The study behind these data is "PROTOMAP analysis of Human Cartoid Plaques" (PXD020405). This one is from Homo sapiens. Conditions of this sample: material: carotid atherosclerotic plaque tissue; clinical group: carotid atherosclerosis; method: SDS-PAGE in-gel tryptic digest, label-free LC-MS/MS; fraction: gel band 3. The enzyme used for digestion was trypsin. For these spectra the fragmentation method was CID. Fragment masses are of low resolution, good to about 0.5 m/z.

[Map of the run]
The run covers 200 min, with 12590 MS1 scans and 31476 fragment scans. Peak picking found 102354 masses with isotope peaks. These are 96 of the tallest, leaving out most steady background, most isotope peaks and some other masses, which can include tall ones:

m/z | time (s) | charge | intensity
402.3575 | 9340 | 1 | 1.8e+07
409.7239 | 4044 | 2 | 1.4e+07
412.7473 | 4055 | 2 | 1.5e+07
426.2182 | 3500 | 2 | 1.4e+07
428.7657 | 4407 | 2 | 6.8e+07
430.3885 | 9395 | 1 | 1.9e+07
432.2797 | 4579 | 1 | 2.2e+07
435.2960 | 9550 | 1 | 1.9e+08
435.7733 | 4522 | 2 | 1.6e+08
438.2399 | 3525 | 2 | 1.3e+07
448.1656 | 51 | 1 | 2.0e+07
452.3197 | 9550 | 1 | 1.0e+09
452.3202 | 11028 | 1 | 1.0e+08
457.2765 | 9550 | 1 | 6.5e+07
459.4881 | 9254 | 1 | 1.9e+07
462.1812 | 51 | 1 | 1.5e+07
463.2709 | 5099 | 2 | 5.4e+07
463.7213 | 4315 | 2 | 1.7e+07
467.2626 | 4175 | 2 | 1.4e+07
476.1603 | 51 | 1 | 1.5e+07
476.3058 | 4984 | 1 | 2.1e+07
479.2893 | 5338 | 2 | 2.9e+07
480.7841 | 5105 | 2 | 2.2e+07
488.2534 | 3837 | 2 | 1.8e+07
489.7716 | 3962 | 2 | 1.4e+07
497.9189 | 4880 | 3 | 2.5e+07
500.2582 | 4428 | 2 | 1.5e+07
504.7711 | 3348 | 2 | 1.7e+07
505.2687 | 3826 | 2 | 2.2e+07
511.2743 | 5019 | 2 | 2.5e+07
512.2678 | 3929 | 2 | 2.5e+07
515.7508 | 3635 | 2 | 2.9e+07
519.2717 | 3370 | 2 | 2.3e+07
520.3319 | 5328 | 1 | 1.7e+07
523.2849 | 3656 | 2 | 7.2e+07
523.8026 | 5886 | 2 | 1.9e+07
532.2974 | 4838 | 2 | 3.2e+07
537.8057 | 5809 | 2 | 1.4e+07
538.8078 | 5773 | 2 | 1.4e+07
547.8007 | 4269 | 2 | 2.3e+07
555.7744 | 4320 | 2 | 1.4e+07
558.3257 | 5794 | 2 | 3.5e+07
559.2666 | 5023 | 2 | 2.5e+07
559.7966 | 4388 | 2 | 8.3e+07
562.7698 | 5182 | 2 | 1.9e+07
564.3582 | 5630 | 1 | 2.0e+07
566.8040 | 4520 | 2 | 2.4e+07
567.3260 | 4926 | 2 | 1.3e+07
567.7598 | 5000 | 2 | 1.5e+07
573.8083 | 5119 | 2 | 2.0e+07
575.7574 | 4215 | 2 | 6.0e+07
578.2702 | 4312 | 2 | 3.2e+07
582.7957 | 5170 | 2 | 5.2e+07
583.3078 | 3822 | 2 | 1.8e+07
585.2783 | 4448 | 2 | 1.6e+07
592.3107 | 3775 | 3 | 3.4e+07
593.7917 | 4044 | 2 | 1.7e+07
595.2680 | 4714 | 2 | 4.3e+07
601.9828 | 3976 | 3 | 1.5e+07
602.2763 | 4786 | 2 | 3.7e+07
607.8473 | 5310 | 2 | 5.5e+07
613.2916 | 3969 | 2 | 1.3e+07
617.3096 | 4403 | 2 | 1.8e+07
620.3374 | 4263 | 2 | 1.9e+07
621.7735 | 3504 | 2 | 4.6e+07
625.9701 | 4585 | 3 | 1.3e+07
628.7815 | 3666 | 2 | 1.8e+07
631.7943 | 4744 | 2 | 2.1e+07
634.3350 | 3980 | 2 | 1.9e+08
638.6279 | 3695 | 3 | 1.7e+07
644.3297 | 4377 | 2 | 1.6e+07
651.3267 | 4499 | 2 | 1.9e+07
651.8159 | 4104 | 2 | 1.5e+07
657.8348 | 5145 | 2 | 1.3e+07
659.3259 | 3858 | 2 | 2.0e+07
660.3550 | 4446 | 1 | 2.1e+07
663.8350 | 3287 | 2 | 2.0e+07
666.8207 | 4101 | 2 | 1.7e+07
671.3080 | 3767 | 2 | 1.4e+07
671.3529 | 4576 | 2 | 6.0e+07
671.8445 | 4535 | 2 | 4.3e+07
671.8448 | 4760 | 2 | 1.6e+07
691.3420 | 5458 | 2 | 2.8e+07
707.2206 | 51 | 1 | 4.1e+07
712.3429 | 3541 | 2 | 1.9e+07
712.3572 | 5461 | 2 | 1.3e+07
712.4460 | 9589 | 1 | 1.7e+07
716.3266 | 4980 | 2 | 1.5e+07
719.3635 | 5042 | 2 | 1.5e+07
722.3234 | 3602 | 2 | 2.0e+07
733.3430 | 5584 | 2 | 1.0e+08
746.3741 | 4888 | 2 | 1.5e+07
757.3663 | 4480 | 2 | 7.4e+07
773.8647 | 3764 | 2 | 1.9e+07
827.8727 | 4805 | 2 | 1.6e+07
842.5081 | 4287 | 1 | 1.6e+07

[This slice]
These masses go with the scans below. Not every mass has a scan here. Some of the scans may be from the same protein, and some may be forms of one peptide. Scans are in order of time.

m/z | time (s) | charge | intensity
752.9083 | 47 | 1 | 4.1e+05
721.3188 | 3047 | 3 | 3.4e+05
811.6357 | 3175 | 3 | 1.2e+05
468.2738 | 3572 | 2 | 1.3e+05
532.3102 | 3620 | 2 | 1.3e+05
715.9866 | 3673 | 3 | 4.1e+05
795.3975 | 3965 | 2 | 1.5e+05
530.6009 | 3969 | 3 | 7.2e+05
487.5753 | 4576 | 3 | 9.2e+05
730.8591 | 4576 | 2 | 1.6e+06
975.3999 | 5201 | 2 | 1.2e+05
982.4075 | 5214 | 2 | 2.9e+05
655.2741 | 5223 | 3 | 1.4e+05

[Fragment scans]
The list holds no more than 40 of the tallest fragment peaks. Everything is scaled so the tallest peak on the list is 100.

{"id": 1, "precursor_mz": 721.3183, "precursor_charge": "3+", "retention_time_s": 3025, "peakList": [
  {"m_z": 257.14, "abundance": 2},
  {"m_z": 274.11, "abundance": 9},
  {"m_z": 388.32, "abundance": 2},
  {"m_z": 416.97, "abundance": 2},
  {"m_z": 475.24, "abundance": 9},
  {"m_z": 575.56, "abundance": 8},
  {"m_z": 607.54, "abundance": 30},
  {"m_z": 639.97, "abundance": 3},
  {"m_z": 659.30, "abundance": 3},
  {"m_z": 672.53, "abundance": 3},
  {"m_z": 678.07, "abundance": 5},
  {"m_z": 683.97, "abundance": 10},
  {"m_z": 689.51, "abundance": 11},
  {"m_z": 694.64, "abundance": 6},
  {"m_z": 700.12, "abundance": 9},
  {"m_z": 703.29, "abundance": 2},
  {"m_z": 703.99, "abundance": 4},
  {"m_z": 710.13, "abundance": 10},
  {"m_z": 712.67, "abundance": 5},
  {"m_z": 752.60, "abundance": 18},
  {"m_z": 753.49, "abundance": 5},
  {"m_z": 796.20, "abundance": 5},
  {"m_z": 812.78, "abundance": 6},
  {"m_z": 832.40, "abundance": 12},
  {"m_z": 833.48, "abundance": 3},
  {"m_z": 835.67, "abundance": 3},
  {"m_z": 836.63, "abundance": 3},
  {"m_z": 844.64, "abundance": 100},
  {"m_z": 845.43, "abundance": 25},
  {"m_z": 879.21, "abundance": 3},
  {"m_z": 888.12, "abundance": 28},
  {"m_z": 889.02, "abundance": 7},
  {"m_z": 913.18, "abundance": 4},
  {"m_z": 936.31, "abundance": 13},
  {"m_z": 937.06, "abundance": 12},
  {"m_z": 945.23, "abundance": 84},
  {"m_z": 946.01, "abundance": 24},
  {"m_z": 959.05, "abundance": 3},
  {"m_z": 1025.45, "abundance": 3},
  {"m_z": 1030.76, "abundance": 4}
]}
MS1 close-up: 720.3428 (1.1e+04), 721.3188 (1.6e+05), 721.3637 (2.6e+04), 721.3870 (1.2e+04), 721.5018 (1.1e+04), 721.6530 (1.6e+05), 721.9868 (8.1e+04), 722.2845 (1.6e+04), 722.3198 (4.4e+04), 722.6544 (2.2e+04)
Fragment matches: 274.11 b2 | 388.32 b3 | 475.24 b4 | 639.97 y11²⁺ | 659.30 b6 | 683.97 y18³⁺ | 703.99 y12²⁺ | 752.60 y13²⁺ | 796.20 y14²⁺ | 832.40 y7 | 833.48 y7 iso1 | 844.64 y15²⁺ | 888.12 y16²⁺ | 936.31 y17-H2O²⁺ or y17-NH3²⁺ | 945.23 y17²⁺ | 959.05 b17²⁺
Best candidate: LC(cam)NSPSPQM(ox)NGKPC(cam)E(me)GEAR - possible, 40%; or LC(cam)NSPSPQM(ox)NGKPC(cam)EGE(me)AR - possible, 40%; or something else - unlikely, 20%
Source protein: Thrombospondin-1 (THBS1, P07996)

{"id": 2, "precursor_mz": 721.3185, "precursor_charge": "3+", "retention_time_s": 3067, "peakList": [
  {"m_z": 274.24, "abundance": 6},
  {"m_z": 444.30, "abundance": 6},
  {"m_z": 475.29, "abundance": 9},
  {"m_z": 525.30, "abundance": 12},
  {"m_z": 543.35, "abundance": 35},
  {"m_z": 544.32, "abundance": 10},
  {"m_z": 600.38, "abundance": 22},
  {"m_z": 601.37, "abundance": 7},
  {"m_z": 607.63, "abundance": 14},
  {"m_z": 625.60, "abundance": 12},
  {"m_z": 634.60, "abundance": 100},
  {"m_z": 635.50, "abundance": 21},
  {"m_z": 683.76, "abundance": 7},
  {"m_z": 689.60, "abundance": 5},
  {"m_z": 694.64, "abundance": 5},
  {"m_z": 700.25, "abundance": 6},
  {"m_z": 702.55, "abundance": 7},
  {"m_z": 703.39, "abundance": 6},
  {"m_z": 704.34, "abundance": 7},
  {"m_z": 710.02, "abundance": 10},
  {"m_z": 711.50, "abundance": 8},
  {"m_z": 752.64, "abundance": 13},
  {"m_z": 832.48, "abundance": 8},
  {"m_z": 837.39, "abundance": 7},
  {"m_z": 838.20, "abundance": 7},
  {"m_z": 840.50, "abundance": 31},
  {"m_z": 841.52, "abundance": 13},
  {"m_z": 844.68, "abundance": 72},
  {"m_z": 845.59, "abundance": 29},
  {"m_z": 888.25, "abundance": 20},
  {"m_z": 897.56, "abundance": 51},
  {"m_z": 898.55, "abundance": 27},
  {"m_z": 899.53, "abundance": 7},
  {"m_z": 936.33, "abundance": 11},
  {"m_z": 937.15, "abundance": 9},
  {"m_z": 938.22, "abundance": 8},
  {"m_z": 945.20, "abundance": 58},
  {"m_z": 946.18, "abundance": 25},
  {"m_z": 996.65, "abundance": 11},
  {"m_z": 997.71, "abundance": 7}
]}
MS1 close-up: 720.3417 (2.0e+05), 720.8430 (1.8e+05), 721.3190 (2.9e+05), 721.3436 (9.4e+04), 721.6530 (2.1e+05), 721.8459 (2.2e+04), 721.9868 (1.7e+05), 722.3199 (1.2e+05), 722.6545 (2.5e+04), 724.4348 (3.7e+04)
Fragment matches: 274.24 b2 | 475.29 b4 | 683.76 y18³⁺ | 752.64 y13²⁺ | 832.48 y7 | 844.68 y15²⁺ | 888.25 y16²⁺ | 945.20 y17²⁺
Best candidate: LC(cam)NSPSPQM(ox)NGKPC(cam)EGE(me)AR - unlikely, 15%; or LC(cam)NSPSPQM(ox)NGKPC(cam)E(me)GEAR - unlikely, 15%; or something else - likely, 70%
Source protein: Thrombospondin-1 (THBS1, P07996), if the peptide is right

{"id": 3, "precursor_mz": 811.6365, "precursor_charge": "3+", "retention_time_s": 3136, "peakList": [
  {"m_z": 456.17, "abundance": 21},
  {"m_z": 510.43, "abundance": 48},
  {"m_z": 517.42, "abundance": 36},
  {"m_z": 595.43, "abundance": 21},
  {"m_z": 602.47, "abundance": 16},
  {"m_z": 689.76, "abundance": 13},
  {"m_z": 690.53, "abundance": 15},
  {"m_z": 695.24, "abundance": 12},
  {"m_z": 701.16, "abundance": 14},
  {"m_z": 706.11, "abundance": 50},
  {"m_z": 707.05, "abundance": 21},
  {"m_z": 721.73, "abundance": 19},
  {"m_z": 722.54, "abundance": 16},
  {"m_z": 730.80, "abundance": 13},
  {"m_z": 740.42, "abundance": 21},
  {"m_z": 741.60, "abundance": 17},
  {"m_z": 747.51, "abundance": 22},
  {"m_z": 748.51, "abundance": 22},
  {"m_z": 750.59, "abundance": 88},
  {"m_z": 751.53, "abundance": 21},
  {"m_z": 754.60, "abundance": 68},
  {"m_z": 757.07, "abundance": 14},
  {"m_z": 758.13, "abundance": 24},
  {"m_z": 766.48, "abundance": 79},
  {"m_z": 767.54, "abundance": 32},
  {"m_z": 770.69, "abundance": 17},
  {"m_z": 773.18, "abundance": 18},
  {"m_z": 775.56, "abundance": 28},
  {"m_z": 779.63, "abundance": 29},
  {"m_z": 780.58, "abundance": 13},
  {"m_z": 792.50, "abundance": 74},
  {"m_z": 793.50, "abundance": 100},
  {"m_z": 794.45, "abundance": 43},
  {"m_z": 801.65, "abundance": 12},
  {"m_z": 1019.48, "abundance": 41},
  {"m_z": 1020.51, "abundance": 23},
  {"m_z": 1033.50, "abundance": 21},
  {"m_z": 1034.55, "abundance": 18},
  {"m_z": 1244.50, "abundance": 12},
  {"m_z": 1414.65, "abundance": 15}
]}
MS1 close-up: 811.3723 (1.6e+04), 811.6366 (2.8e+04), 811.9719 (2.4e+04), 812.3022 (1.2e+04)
Fragment matches: -
Best candidate: unassigned

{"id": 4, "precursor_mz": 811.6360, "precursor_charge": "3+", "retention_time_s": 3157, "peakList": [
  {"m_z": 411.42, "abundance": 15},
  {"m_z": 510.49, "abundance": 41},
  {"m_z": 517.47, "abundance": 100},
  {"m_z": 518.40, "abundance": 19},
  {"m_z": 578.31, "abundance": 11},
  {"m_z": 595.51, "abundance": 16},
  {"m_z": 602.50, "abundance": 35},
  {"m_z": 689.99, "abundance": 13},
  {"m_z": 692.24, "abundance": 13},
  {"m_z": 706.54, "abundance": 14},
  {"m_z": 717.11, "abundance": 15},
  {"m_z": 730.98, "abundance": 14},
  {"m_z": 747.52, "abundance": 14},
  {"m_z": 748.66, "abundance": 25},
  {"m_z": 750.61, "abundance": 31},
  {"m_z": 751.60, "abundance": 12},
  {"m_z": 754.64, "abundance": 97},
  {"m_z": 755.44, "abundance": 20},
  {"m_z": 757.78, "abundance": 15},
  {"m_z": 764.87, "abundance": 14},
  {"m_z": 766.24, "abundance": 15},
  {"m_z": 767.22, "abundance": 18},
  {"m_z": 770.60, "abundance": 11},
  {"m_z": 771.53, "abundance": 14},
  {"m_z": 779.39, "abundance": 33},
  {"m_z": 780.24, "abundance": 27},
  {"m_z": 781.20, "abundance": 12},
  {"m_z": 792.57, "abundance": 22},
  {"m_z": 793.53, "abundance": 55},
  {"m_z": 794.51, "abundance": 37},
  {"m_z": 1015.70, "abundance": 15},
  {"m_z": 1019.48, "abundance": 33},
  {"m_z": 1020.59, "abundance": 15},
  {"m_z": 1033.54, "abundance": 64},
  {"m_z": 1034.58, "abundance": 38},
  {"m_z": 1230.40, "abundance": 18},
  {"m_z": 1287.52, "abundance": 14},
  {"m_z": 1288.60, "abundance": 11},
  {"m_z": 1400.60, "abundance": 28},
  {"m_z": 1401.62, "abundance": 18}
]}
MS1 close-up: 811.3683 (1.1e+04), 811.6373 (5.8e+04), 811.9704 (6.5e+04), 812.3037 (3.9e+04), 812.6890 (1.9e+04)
Fragment matches: 411.42 y6²⁺ | 517.47 y8²⁺ | 578.31 y4 | 602.50 y10²⁺ | 706.54 y5 | 717.11 y12²⁺ | 730.98 y18³⁺ | 754.64 y19³⁺ | 771.53 b7 | 1015.70 y17²⁺ | 1033.54 y8 | 1034.58 y8 iso1 | 1230.40 b11 | 1287.52 b12 | 1288.60 b12 iso1 | 1400.60 b13 | 1401.62 b13 iso1
Best candidate: GDAC(cam)DHDDDNDGIPDDKDNC(pam)R - unlikely, 35%; or something else - likely, 65%
Source protein: Thrombospondin-1 (THBS1, P07996), if the peptide is right

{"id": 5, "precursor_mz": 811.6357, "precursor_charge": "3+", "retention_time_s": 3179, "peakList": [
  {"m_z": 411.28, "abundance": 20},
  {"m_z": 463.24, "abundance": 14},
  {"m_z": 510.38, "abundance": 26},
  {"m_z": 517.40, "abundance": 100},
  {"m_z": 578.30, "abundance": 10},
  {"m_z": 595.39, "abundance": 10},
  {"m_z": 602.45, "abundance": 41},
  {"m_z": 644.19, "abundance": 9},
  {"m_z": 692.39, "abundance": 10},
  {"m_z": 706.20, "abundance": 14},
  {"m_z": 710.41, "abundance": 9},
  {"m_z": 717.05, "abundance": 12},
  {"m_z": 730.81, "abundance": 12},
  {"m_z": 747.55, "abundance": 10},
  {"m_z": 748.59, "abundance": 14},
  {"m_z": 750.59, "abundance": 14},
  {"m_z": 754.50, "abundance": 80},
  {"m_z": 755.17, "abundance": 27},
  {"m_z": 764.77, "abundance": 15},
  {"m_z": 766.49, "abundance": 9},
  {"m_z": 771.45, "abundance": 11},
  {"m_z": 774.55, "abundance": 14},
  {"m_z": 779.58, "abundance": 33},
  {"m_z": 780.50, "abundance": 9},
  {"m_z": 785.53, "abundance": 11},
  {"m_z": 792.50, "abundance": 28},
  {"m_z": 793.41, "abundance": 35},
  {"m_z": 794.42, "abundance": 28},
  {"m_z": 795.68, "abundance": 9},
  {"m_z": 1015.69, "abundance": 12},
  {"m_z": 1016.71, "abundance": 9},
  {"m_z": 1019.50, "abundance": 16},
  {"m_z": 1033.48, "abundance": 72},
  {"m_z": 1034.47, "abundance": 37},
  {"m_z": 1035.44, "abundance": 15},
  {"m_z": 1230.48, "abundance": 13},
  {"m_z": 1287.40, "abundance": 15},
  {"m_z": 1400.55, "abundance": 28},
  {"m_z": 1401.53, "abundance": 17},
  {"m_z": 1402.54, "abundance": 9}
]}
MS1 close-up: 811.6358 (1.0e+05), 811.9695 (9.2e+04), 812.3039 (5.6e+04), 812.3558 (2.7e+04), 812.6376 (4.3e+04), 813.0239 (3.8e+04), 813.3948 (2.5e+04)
Fragment matches: 411.28 y6²⁺ | 517.40 y8²⁺ | 578.30 y4 | 602.45 y10²⁺ | 644.19 b12²⁺ | 717.05 y12²⁺ | 730.81 y18³⁺ | 754.50 y19³⁺ | 774.55 y13²⁺ | 1015.69 y17²⁺ | 1033.48 y8 | 1034.47 y8 iso1 | 1230.48 b11 | 1287.40 b12 | 1400.55 b13 | 1401.53 b13 iso1
Best candidate: GDAC(cam)DHDDDNDGIPDDKD(me)NC(cam)R - possible, 40%; or GDAC(cam)DHDDDNDGIPDDKDNC(cam)R(me) - unlikely, 30%; or GDAC(cam)DHDDDNDGIPDD(me)KDNC(cam)R - unlikely, 10%; or something else - unlikely, 20%
Source protein: Thrombospondin-1 (THBS1, P07996), if the peptide is right

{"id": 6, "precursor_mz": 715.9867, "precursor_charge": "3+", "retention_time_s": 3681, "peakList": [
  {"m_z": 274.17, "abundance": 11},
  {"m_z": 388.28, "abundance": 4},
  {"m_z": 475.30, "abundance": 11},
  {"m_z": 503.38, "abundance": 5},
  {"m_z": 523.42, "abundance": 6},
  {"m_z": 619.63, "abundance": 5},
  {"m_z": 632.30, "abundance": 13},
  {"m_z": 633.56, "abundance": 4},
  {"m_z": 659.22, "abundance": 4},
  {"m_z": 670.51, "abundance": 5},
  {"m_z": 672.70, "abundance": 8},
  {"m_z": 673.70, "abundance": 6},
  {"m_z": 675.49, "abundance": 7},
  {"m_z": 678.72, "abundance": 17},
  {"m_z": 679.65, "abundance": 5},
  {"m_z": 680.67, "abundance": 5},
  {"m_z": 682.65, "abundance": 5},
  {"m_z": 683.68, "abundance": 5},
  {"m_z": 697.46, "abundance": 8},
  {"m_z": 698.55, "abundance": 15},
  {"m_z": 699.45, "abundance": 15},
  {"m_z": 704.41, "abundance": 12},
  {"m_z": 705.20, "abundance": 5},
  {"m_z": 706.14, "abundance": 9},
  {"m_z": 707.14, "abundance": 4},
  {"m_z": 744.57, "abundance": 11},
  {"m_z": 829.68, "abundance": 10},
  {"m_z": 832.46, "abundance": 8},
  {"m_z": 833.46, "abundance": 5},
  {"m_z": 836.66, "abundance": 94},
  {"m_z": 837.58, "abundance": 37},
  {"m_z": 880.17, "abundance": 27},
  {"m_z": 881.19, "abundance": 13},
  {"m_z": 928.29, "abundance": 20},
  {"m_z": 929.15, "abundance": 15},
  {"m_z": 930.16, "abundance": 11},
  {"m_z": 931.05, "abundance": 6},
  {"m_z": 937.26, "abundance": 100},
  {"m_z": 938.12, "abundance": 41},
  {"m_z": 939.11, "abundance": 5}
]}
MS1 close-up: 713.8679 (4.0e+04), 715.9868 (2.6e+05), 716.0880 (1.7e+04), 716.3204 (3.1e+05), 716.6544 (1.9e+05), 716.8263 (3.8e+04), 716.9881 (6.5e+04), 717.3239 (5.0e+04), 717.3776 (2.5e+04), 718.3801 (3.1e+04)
Fragment matches: 274.17 b2 | 388.28 b3 | 475.30 b4 | 659.22 b6 | 678.72 y18³⁺ | 697.46 b13-H2O²⁺ | 744.57 y13²⁺ | 832.46 y7 | 833.46 y7 iso1 | 836.66 y15²⁺ | 880.17 y16²⁺ | 937.26 y17²⁺
Best candidate: LC(cam)NSPSPQMNGKPC(cam)E(me)GEAR - unlikely, 15%; or LC(cam)NSPSPQMNGKPC(cam)EGE(me)AR - unlikely, 15%; or something else - likely, 70%
Source protein: Thrombospondin-1 (THBS1, P07996), if the peptide is right

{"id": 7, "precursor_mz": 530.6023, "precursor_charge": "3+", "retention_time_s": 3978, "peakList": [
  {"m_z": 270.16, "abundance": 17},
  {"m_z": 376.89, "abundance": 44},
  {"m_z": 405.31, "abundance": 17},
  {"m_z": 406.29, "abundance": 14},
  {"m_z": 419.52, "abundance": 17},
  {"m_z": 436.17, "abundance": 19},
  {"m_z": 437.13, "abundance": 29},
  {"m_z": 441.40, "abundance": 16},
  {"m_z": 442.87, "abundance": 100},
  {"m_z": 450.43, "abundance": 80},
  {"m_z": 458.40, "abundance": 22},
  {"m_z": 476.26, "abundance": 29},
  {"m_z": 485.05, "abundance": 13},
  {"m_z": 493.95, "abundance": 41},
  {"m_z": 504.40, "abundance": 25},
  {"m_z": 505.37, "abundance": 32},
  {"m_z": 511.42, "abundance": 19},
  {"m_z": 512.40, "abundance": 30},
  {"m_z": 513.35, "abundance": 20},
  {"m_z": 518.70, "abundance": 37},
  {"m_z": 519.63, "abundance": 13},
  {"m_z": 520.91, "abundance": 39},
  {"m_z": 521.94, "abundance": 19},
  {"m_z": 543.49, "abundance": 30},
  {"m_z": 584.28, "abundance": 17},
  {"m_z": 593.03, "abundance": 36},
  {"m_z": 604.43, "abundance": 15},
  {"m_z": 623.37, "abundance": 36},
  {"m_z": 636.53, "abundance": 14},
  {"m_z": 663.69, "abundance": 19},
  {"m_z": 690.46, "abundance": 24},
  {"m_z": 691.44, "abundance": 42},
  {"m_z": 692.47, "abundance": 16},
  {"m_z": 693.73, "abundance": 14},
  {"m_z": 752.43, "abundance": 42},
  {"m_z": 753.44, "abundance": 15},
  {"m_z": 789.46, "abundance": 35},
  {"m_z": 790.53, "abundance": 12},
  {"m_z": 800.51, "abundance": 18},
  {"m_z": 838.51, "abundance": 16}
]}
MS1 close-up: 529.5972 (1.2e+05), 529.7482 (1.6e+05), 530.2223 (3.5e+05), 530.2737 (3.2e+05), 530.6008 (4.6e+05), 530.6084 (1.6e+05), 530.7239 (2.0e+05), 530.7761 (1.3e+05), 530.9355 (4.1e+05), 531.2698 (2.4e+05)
Fragment matches: 376.89 b7²⁺ | 441.40 b8-H2O²⁺ | 450.43 b8²⁺ | 493.95 b9²⁺ | 505.37 y5 | 543.49 b10²⁺ | 593.03 b11²⁺ | 604.43 y6 | 636.53 b12²⁺ | 691.44 y7 | 692.47 y7 iso1 | 752.43 b7 | 753.44 b7 iso1 | 838.51 y8
Best candidate: KDHSGQVFSVVSN(deam)GK - confident, 99%
Source protein: Thrombospondin-1 (THBS1, P07996)

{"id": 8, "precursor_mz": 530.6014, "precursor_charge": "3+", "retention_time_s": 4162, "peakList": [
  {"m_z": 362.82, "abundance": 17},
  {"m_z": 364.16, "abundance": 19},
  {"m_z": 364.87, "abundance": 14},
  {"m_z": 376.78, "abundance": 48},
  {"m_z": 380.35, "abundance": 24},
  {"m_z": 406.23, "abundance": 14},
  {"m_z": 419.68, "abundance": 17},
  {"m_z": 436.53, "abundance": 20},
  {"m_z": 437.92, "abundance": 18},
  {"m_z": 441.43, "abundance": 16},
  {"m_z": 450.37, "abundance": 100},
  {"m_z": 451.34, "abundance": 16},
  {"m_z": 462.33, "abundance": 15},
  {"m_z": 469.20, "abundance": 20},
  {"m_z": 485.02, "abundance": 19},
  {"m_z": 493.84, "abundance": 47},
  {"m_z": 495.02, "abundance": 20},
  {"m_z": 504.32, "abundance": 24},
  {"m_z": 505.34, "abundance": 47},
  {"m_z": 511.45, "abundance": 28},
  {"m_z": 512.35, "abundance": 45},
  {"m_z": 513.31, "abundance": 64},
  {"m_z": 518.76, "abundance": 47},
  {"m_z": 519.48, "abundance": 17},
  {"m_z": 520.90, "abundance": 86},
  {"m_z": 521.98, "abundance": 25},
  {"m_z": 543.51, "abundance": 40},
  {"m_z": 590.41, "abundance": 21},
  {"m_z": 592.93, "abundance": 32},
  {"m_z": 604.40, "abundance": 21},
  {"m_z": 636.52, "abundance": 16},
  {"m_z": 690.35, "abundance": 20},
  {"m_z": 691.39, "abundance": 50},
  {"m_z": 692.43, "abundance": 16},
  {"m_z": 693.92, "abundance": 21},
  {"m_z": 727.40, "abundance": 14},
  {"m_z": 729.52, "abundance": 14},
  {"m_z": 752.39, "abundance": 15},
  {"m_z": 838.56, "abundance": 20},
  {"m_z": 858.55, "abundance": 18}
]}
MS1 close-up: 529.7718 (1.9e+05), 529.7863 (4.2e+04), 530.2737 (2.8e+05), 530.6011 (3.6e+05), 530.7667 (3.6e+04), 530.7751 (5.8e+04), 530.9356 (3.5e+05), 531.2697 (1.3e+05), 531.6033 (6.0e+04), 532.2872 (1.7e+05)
The same precursor as scan 7, but 3 min later. Shared peaks include scan 7's b9²⁺, b10²⁺, b11²⁺, b12²⁺, y5, y6, y7 and y8.
Fragment matches: 364.16 b3-NH3 | 376.78 b7²⁺ | 406.23 y4 | 419.68 y8²⁺ | 441.43 b8-H2O²⁺ | 450.37 b8²⁺ | 469.20 y9²⁺ | 493.84 b9²⁺ | 505.34 y5 | 543.51 b10²⁺ | 592.93 b11²⁺ | 604.40 y6 | 636.52 b12²⁺ | 691.39 y7 | 692.43 y7 iso1 | 693.92 b13²⁺ | 752.39 b7 | 838.56 y8
Best candidate: KDHSGQVFSVVSN(deam)GK - confident, 98%
Source protein: Thrombospondin-1 (THBS1, P07996)

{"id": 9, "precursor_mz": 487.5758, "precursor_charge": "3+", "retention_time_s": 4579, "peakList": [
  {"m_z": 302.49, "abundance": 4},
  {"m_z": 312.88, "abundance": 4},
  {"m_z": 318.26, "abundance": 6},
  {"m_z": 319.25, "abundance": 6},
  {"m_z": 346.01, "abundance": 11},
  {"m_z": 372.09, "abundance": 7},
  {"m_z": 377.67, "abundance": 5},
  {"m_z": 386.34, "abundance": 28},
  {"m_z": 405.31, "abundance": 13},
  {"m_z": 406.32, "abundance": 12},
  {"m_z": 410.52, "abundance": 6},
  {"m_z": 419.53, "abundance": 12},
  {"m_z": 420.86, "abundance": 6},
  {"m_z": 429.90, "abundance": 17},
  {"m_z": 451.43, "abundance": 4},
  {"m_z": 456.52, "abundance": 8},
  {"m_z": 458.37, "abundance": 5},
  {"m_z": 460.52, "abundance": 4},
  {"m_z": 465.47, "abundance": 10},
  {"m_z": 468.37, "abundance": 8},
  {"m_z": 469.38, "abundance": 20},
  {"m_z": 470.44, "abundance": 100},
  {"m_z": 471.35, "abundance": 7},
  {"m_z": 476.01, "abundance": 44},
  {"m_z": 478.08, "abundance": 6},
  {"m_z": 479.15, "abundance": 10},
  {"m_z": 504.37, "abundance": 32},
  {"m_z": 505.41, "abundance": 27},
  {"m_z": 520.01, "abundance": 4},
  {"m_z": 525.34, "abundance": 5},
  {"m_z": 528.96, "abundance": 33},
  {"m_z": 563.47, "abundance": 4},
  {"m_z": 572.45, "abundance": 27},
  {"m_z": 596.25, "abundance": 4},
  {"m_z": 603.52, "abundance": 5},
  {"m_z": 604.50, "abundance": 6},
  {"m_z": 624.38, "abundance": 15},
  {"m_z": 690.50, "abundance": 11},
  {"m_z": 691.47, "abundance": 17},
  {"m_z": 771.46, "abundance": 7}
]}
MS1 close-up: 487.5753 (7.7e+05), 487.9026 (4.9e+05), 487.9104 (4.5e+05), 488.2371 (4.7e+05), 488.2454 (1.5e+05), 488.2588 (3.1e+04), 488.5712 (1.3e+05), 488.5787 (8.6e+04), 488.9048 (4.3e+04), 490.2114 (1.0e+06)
Relative to scan 7, the neutral mass is about 129.08 Da lighter. Moved by the same mass, divided by the ion's charge: that scan's b8²⁺ to 386.34 (b7²⁺ here), b9²⁺ to 429.90 (b8²⁺ here), b11²⁺ to 528.96 (b10²⁺ here), b12²⁺ to 572.45 (b11²⁺ here).
Fragment matches: 312.88 b6²⁺ | 318.26 y3 | 346.01 y7²⁺ | 386.34 b7²⁺ | 405.31 y4 | 419.53 y8²⁺ | 429.90 b8²⁺ | 470.44 b9-H2O²⁺ | 504.37 y5 | 525.34 b5 | 528.96 b10²⁺ | 572.45 b11²⁺ | 603.52 y6 | 624.38 b6 | 690.50 y7 | 771.46 b7
Best candidate: DHSGQVFSVVSNGK - confident, 99%
Source protein: Thrombospondin-1 (THBS1, P07996)

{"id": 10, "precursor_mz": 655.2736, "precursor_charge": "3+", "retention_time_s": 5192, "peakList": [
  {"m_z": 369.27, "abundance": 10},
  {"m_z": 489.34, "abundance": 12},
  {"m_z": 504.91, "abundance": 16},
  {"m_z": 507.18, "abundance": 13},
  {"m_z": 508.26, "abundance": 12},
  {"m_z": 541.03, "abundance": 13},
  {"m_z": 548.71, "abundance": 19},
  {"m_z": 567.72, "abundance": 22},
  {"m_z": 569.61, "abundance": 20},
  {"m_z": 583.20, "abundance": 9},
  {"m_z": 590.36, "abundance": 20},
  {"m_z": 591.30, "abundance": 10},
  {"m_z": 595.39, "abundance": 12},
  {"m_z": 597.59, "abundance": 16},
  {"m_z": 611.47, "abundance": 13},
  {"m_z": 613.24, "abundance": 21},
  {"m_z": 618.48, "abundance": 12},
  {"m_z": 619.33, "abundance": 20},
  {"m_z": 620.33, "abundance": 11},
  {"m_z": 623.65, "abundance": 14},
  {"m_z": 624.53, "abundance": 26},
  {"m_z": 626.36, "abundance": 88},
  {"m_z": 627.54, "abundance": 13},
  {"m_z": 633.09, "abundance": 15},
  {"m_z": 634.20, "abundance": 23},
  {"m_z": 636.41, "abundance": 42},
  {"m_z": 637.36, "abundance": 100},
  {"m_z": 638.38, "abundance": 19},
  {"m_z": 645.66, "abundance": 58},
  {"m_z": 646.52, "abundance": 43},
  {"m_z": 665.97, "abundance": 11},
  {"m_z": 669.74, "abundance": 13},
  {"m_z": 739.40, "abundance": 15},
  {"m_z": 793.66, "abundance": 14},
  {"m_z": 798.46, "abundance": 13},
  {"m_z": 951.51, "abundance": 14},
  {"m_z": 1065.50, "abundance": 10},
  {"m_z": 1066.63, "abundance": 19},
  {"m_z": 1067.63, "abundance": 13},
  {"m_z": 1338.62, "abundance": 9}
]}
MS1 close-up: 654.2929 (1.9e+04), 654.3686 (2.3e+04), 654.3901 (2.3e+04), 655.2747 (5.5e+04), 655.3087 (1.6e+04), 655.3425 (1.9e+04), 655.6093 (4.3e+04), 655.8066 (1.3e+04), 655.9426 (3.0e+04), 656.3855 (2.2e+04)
Fragment matches: -
Best candidate: unassigned

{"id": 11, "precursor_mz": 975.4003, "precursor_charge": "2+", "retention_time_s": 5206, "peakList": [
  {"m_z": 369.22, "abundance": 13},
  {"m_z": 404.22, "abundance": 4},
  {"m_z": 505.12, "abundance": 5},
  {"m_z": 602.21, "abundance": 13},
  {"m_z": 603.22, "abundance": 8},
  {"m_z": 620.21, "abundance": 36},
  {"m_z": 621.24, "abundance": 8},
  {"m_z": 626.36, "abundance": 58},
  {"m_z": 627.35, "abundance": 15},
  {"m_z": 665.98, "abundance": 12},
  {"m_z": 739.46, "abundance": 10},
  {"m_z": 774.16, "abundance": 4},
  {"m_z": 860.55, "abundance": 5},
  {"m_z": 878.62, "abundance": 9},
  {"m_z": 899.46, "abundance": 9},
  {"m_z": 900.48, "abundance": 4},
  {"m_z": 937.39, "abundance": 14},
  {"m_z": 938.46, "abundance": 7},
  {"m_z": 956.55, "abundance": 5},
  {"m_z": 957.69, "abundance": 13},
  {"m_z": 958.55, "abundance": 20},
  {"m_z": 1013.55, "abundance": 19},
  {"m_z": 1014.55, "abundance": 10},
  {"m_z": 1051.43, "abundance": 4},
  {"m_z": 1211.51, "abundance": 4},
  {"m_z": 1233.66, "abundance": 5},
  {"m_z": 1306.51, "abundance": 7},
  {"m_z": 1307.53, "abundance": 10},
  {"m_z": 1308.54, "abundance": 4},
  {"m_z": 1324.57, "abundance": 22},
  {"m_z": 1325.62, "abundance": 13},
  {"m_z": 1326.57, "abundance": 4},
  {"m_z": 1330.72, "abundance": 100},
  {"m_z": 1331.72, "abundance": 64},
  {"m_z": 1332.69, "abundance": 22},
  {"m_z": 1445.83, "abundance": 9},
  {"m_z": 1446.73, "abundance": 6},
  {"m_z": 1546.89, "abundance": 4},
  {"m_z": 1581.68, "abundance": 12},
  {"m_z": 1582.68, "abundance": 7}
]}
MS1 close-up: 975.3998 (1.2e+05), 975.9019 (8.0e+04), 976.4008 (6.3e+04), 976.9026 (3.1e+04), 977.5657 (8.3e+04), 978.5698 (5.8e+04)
Fragment matches: 369.22 y3 | 404.22 b3 | 505.12 b4 | 602.21 b5-H2O | 620.21 b5 | 621.24 b5 iso1 | 626.36 y5 | 627.35 y5 iso1 | 665.98 y11²⁺ | 739.46 y6 | 899.46 y7 | 900.48 y7 iso1 | 937.39 b8 | 938.46 b8 iso1 | 1013.55 y8 | 1014.55 y8 iso1 | 1051.43 b9 | 1211.51 b10 | 1233.66 y10 | 1306.51 b11-H2O | 1307.53 b11-NH3 | 1308.54 b11-NH3 iso1 | 1324.57 b11 | 1325.62 b11 iso1 | 1330.72 y11 | 1331.72 y11 iso1 | 1445.83 y12 | 1446.73 y12 iso1 | 1546.89 y13 | 1581.68 b13 | 1582.68 b13 iso1
Best candidate: C(cam)ENTDPGYNC(cam)LPC(cam)PPR - confident, 99%
Source protein: Thrombospondin-1 (THBS1, P07996)

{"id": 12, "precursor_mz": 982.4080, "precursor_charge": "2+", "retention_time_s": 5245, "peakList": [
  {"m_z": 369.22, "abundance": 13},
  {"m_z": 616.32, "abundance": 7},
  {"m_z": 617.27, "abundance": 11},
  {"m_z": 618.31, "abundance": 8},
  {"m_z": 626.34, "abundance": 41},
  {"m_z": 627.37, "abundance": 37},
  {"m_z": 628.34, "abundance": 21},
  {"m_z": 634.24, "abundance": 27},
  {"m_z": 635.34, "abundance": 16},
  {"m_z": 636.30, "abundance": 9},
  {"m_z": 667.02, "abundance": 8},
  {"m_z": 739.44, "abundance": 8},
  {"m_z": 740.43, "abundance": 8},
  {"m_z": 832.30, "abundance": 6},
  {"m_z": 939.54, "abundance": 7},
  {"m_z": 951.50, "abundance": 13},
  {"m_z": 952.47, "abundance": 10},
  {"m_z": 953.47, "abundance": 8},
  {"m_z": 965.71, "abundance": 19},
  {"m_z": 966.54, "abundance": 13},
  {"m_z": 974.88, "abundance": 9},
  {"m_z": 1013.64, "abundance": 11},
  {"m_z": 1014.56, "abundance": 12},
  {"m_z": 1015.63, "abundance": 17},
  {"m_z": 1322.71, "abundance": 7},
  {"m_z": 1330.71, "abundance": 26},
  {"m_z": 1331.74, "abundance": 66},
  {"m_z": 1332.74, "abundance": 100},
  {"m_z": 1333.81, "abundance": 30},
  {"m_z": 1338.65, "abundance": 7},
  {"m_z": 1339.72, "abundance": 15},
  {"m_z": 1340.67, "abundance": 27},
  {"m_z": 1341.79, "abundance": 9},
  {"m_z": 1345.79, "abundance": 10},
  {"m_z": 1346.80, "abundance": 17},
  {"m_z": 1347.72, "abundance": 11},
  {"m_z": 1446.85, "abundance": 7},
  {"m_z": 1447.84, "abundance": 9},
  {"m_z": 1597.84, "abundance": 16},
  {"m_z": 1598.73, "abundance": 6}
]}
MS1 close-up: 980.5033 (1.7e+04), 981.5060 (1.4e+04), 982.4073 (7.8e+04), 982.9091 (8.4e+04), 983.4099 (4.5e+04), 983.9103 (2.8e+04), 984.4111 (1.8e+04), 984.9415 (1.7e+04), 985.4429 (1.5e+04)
Fragment matches: 369.22 y3 | 616.32 b5-H2O | 617.27 b5-NH3 | 626.34 y5 | 634.24 b5 | 739.44 y6 | 951.50 b8 | 1013.64 y8 | 1330.71 y11 | 1338.65 b11
Best candidate: C(cam)E(me)NTDPGYNC(cam)LPC(cam)PPR - unlikely, 25%; or C(cam)ENTD(me)PGYNC(cam)LPC(cam)PPR - unlikely, 15%; or something else - possible, 60%
Source protein: Thrombospondin-1 (THBS1, P07996), if the peptide is right

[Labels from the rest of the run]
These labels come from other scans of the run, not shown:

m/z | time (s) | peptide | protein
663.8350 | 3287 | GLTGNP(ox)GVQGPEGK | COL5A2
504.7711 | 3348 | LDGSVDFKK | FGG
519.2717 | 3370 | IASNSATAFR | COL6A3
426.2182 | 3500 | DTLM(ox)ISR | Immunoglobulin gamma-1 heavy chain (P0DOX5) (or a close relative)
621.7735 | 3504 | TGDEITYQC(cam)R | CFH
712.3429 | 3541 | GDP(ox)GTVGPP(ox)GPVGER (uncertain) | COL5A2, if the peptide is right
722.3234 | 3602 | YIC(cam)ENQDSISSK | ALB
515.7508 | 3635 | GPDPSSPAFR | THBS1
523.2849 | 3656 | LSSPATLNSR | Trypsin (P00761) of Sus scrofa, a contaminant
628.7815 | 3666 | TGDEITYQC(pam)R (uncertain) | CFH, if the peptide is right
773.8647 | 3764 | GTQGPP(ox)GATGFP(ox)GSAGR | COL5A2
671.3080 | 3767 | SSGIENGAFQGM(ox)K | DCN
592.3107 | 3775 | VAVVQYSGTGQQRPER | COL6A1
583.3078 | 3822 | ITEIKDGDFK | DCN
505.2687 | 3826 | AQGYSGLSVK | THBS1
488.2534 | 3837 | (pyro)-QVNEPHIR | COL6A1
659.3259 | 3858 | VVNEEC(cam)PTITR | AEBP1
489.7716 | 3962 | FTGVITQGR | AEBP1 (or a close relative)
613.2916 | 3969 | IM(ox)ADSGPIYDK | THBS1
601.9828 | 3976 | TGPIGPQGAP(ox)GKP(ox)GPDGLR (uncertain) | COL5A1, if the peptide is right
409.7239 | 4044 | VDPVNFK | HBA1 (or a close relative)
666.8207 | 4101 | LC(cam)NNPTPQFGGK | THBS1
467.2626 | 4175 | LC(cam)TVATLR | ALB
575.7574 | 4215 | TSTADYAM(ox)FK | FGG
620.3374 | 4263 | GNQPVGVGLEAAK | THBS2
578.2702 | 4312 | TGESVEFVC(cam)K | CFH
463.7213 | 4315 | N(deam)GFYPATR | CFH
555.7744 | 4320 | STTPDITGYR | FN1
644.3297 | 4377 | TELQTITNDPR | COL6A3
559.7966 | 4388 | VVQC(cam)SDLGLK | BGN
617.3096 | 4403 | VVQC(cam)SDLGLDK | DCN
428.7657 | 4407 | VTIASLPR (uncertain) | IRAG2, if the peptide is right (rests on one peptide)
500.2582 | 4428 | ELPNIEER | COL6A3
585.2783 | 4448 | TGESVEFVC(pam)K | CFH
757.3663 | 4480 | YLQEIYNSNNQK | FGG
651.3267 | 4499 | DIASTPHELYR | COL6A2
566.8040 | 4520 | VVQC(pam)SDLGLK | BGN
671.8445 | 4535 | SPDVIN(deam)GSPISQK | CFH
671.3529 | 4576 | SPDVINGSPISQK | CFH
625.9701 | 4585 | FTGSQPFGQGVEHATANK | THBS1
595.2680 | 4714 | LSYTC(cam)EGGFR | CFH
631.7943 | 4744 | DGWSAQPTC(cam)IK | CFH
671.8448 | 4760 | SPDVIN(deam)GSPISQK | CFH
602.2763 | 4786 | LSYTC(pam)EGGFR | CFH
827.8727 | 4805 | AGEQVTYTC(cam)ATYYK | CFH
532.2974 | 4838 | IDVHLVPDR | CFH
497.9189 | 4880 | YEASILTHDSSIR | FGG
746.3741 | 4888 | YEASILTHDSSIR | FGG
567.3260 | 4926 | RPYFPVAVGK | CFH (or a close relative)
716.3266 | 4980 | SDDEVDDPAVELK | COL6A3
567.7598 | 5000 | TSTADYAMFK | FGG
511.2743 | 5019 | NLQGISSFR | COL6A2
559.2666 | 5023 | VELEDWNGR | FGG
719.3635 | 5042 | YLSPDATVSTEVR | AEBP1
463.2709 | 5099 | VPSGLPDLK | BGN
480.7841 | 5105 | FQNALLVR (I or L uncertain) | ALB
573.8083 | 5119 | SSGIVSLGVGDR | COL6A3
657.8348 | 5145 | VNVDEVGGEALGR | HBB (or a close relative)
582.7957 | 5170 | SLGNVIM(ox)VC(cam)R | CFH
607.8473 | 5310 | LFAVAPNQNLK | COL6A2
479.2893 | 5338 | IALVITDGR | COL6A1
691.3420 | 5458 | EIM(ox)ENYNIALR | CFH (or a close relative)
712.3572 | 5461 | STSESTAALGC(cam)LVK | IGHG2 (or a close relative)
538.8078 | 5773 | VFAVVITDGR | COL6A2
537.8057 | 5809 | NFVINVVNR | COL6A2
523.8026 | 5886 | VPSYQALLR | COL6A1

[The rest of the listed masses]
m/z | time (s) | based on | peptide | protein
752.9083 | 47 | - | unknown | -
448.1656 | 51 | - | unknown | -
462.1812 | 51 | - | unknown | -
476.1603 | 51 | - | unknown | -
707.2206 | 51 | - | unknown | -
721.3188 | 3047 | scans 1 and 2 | LC(cam)NSPSPQM(ox)NGKPC(cam)E(me)GEAR (site uncertain) | THBS1
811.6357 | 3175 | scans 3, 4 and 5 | GDAC(cam)DHDDDNDGIPDDKD(me)NC(cam)R (only a guess) | THBS1, if the peptide is right
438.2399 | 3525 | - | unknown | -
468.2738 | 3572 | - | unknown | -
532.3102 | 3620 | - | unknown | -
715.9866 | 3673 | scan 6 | LC(cam)NSPSPQMNGKPC(cam)E(me)GEAR (only a guess) | THBS1, if the peptide is right
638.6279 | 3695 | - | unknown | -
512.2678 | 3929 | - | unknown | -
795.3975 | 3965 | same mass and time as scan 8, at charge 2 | KDHSGQVFSVVSN(deam)GK | THBS1
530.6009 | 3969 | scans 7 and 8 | KDHSGQVFSVVSN(deam)GK | THBS1
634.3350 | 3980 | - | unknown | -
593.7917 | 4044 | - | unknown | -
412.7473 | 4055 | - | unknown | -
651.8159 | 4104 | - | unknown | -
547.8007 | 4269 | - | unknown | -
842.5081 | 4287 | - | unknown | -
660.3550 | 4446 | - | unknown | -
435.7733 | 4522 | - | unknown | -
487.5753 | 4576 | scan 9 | DHSGQVFSVVSNGK | THBS1
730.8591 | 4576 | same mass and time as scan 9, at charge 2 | DHSGQVFSVVSNGK | THBS1
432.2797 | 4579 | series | likely a PEG-type polymer or detergent, in a series 44.026 Da apart in neutral mass | -
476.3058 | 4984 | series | likely a PEG-type polymer or detergent, in a series 44.026 Da apart in neutral mass | -
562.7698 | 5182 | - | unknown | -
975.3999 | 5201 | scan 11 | C(cam)ENTDPGYNC(cam)LPC(cam)PPR | THBS1
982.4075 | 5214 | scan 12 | C(cam)E(me)NTDPGYNC(cam)LPC(cam)PPR (only a guess) | THBS1, if the peptide is right
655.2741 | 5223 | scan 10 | unknown | -
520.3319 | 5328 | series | likely a PEG-type polymer or detergent, in a series 44.026 Da apart in neutral mass | -
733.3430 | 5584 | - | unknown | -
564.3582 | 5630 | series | likely a PEG-type polymer or detergent, in a series 44.026 Da apart in neutral mass | -
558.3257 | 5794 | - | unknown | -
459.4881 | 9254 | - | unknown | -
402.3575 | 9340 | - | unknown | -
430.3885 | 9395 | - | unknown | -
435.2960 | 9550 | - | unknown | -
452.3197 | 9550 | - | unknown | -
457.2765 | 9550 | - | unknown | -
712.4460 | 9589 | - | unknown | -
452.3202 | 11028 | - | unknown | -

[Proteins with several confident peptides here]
- Scans 1, 7, 8, 9 and 11: 4 peptides of Thrombospondin-1 (THBS1, P07996). These scans cover residues 110-124, 461-479 and 608-623 of its 1170 residues. Scans 2, 4, 5, 6 and 12 may belong here too.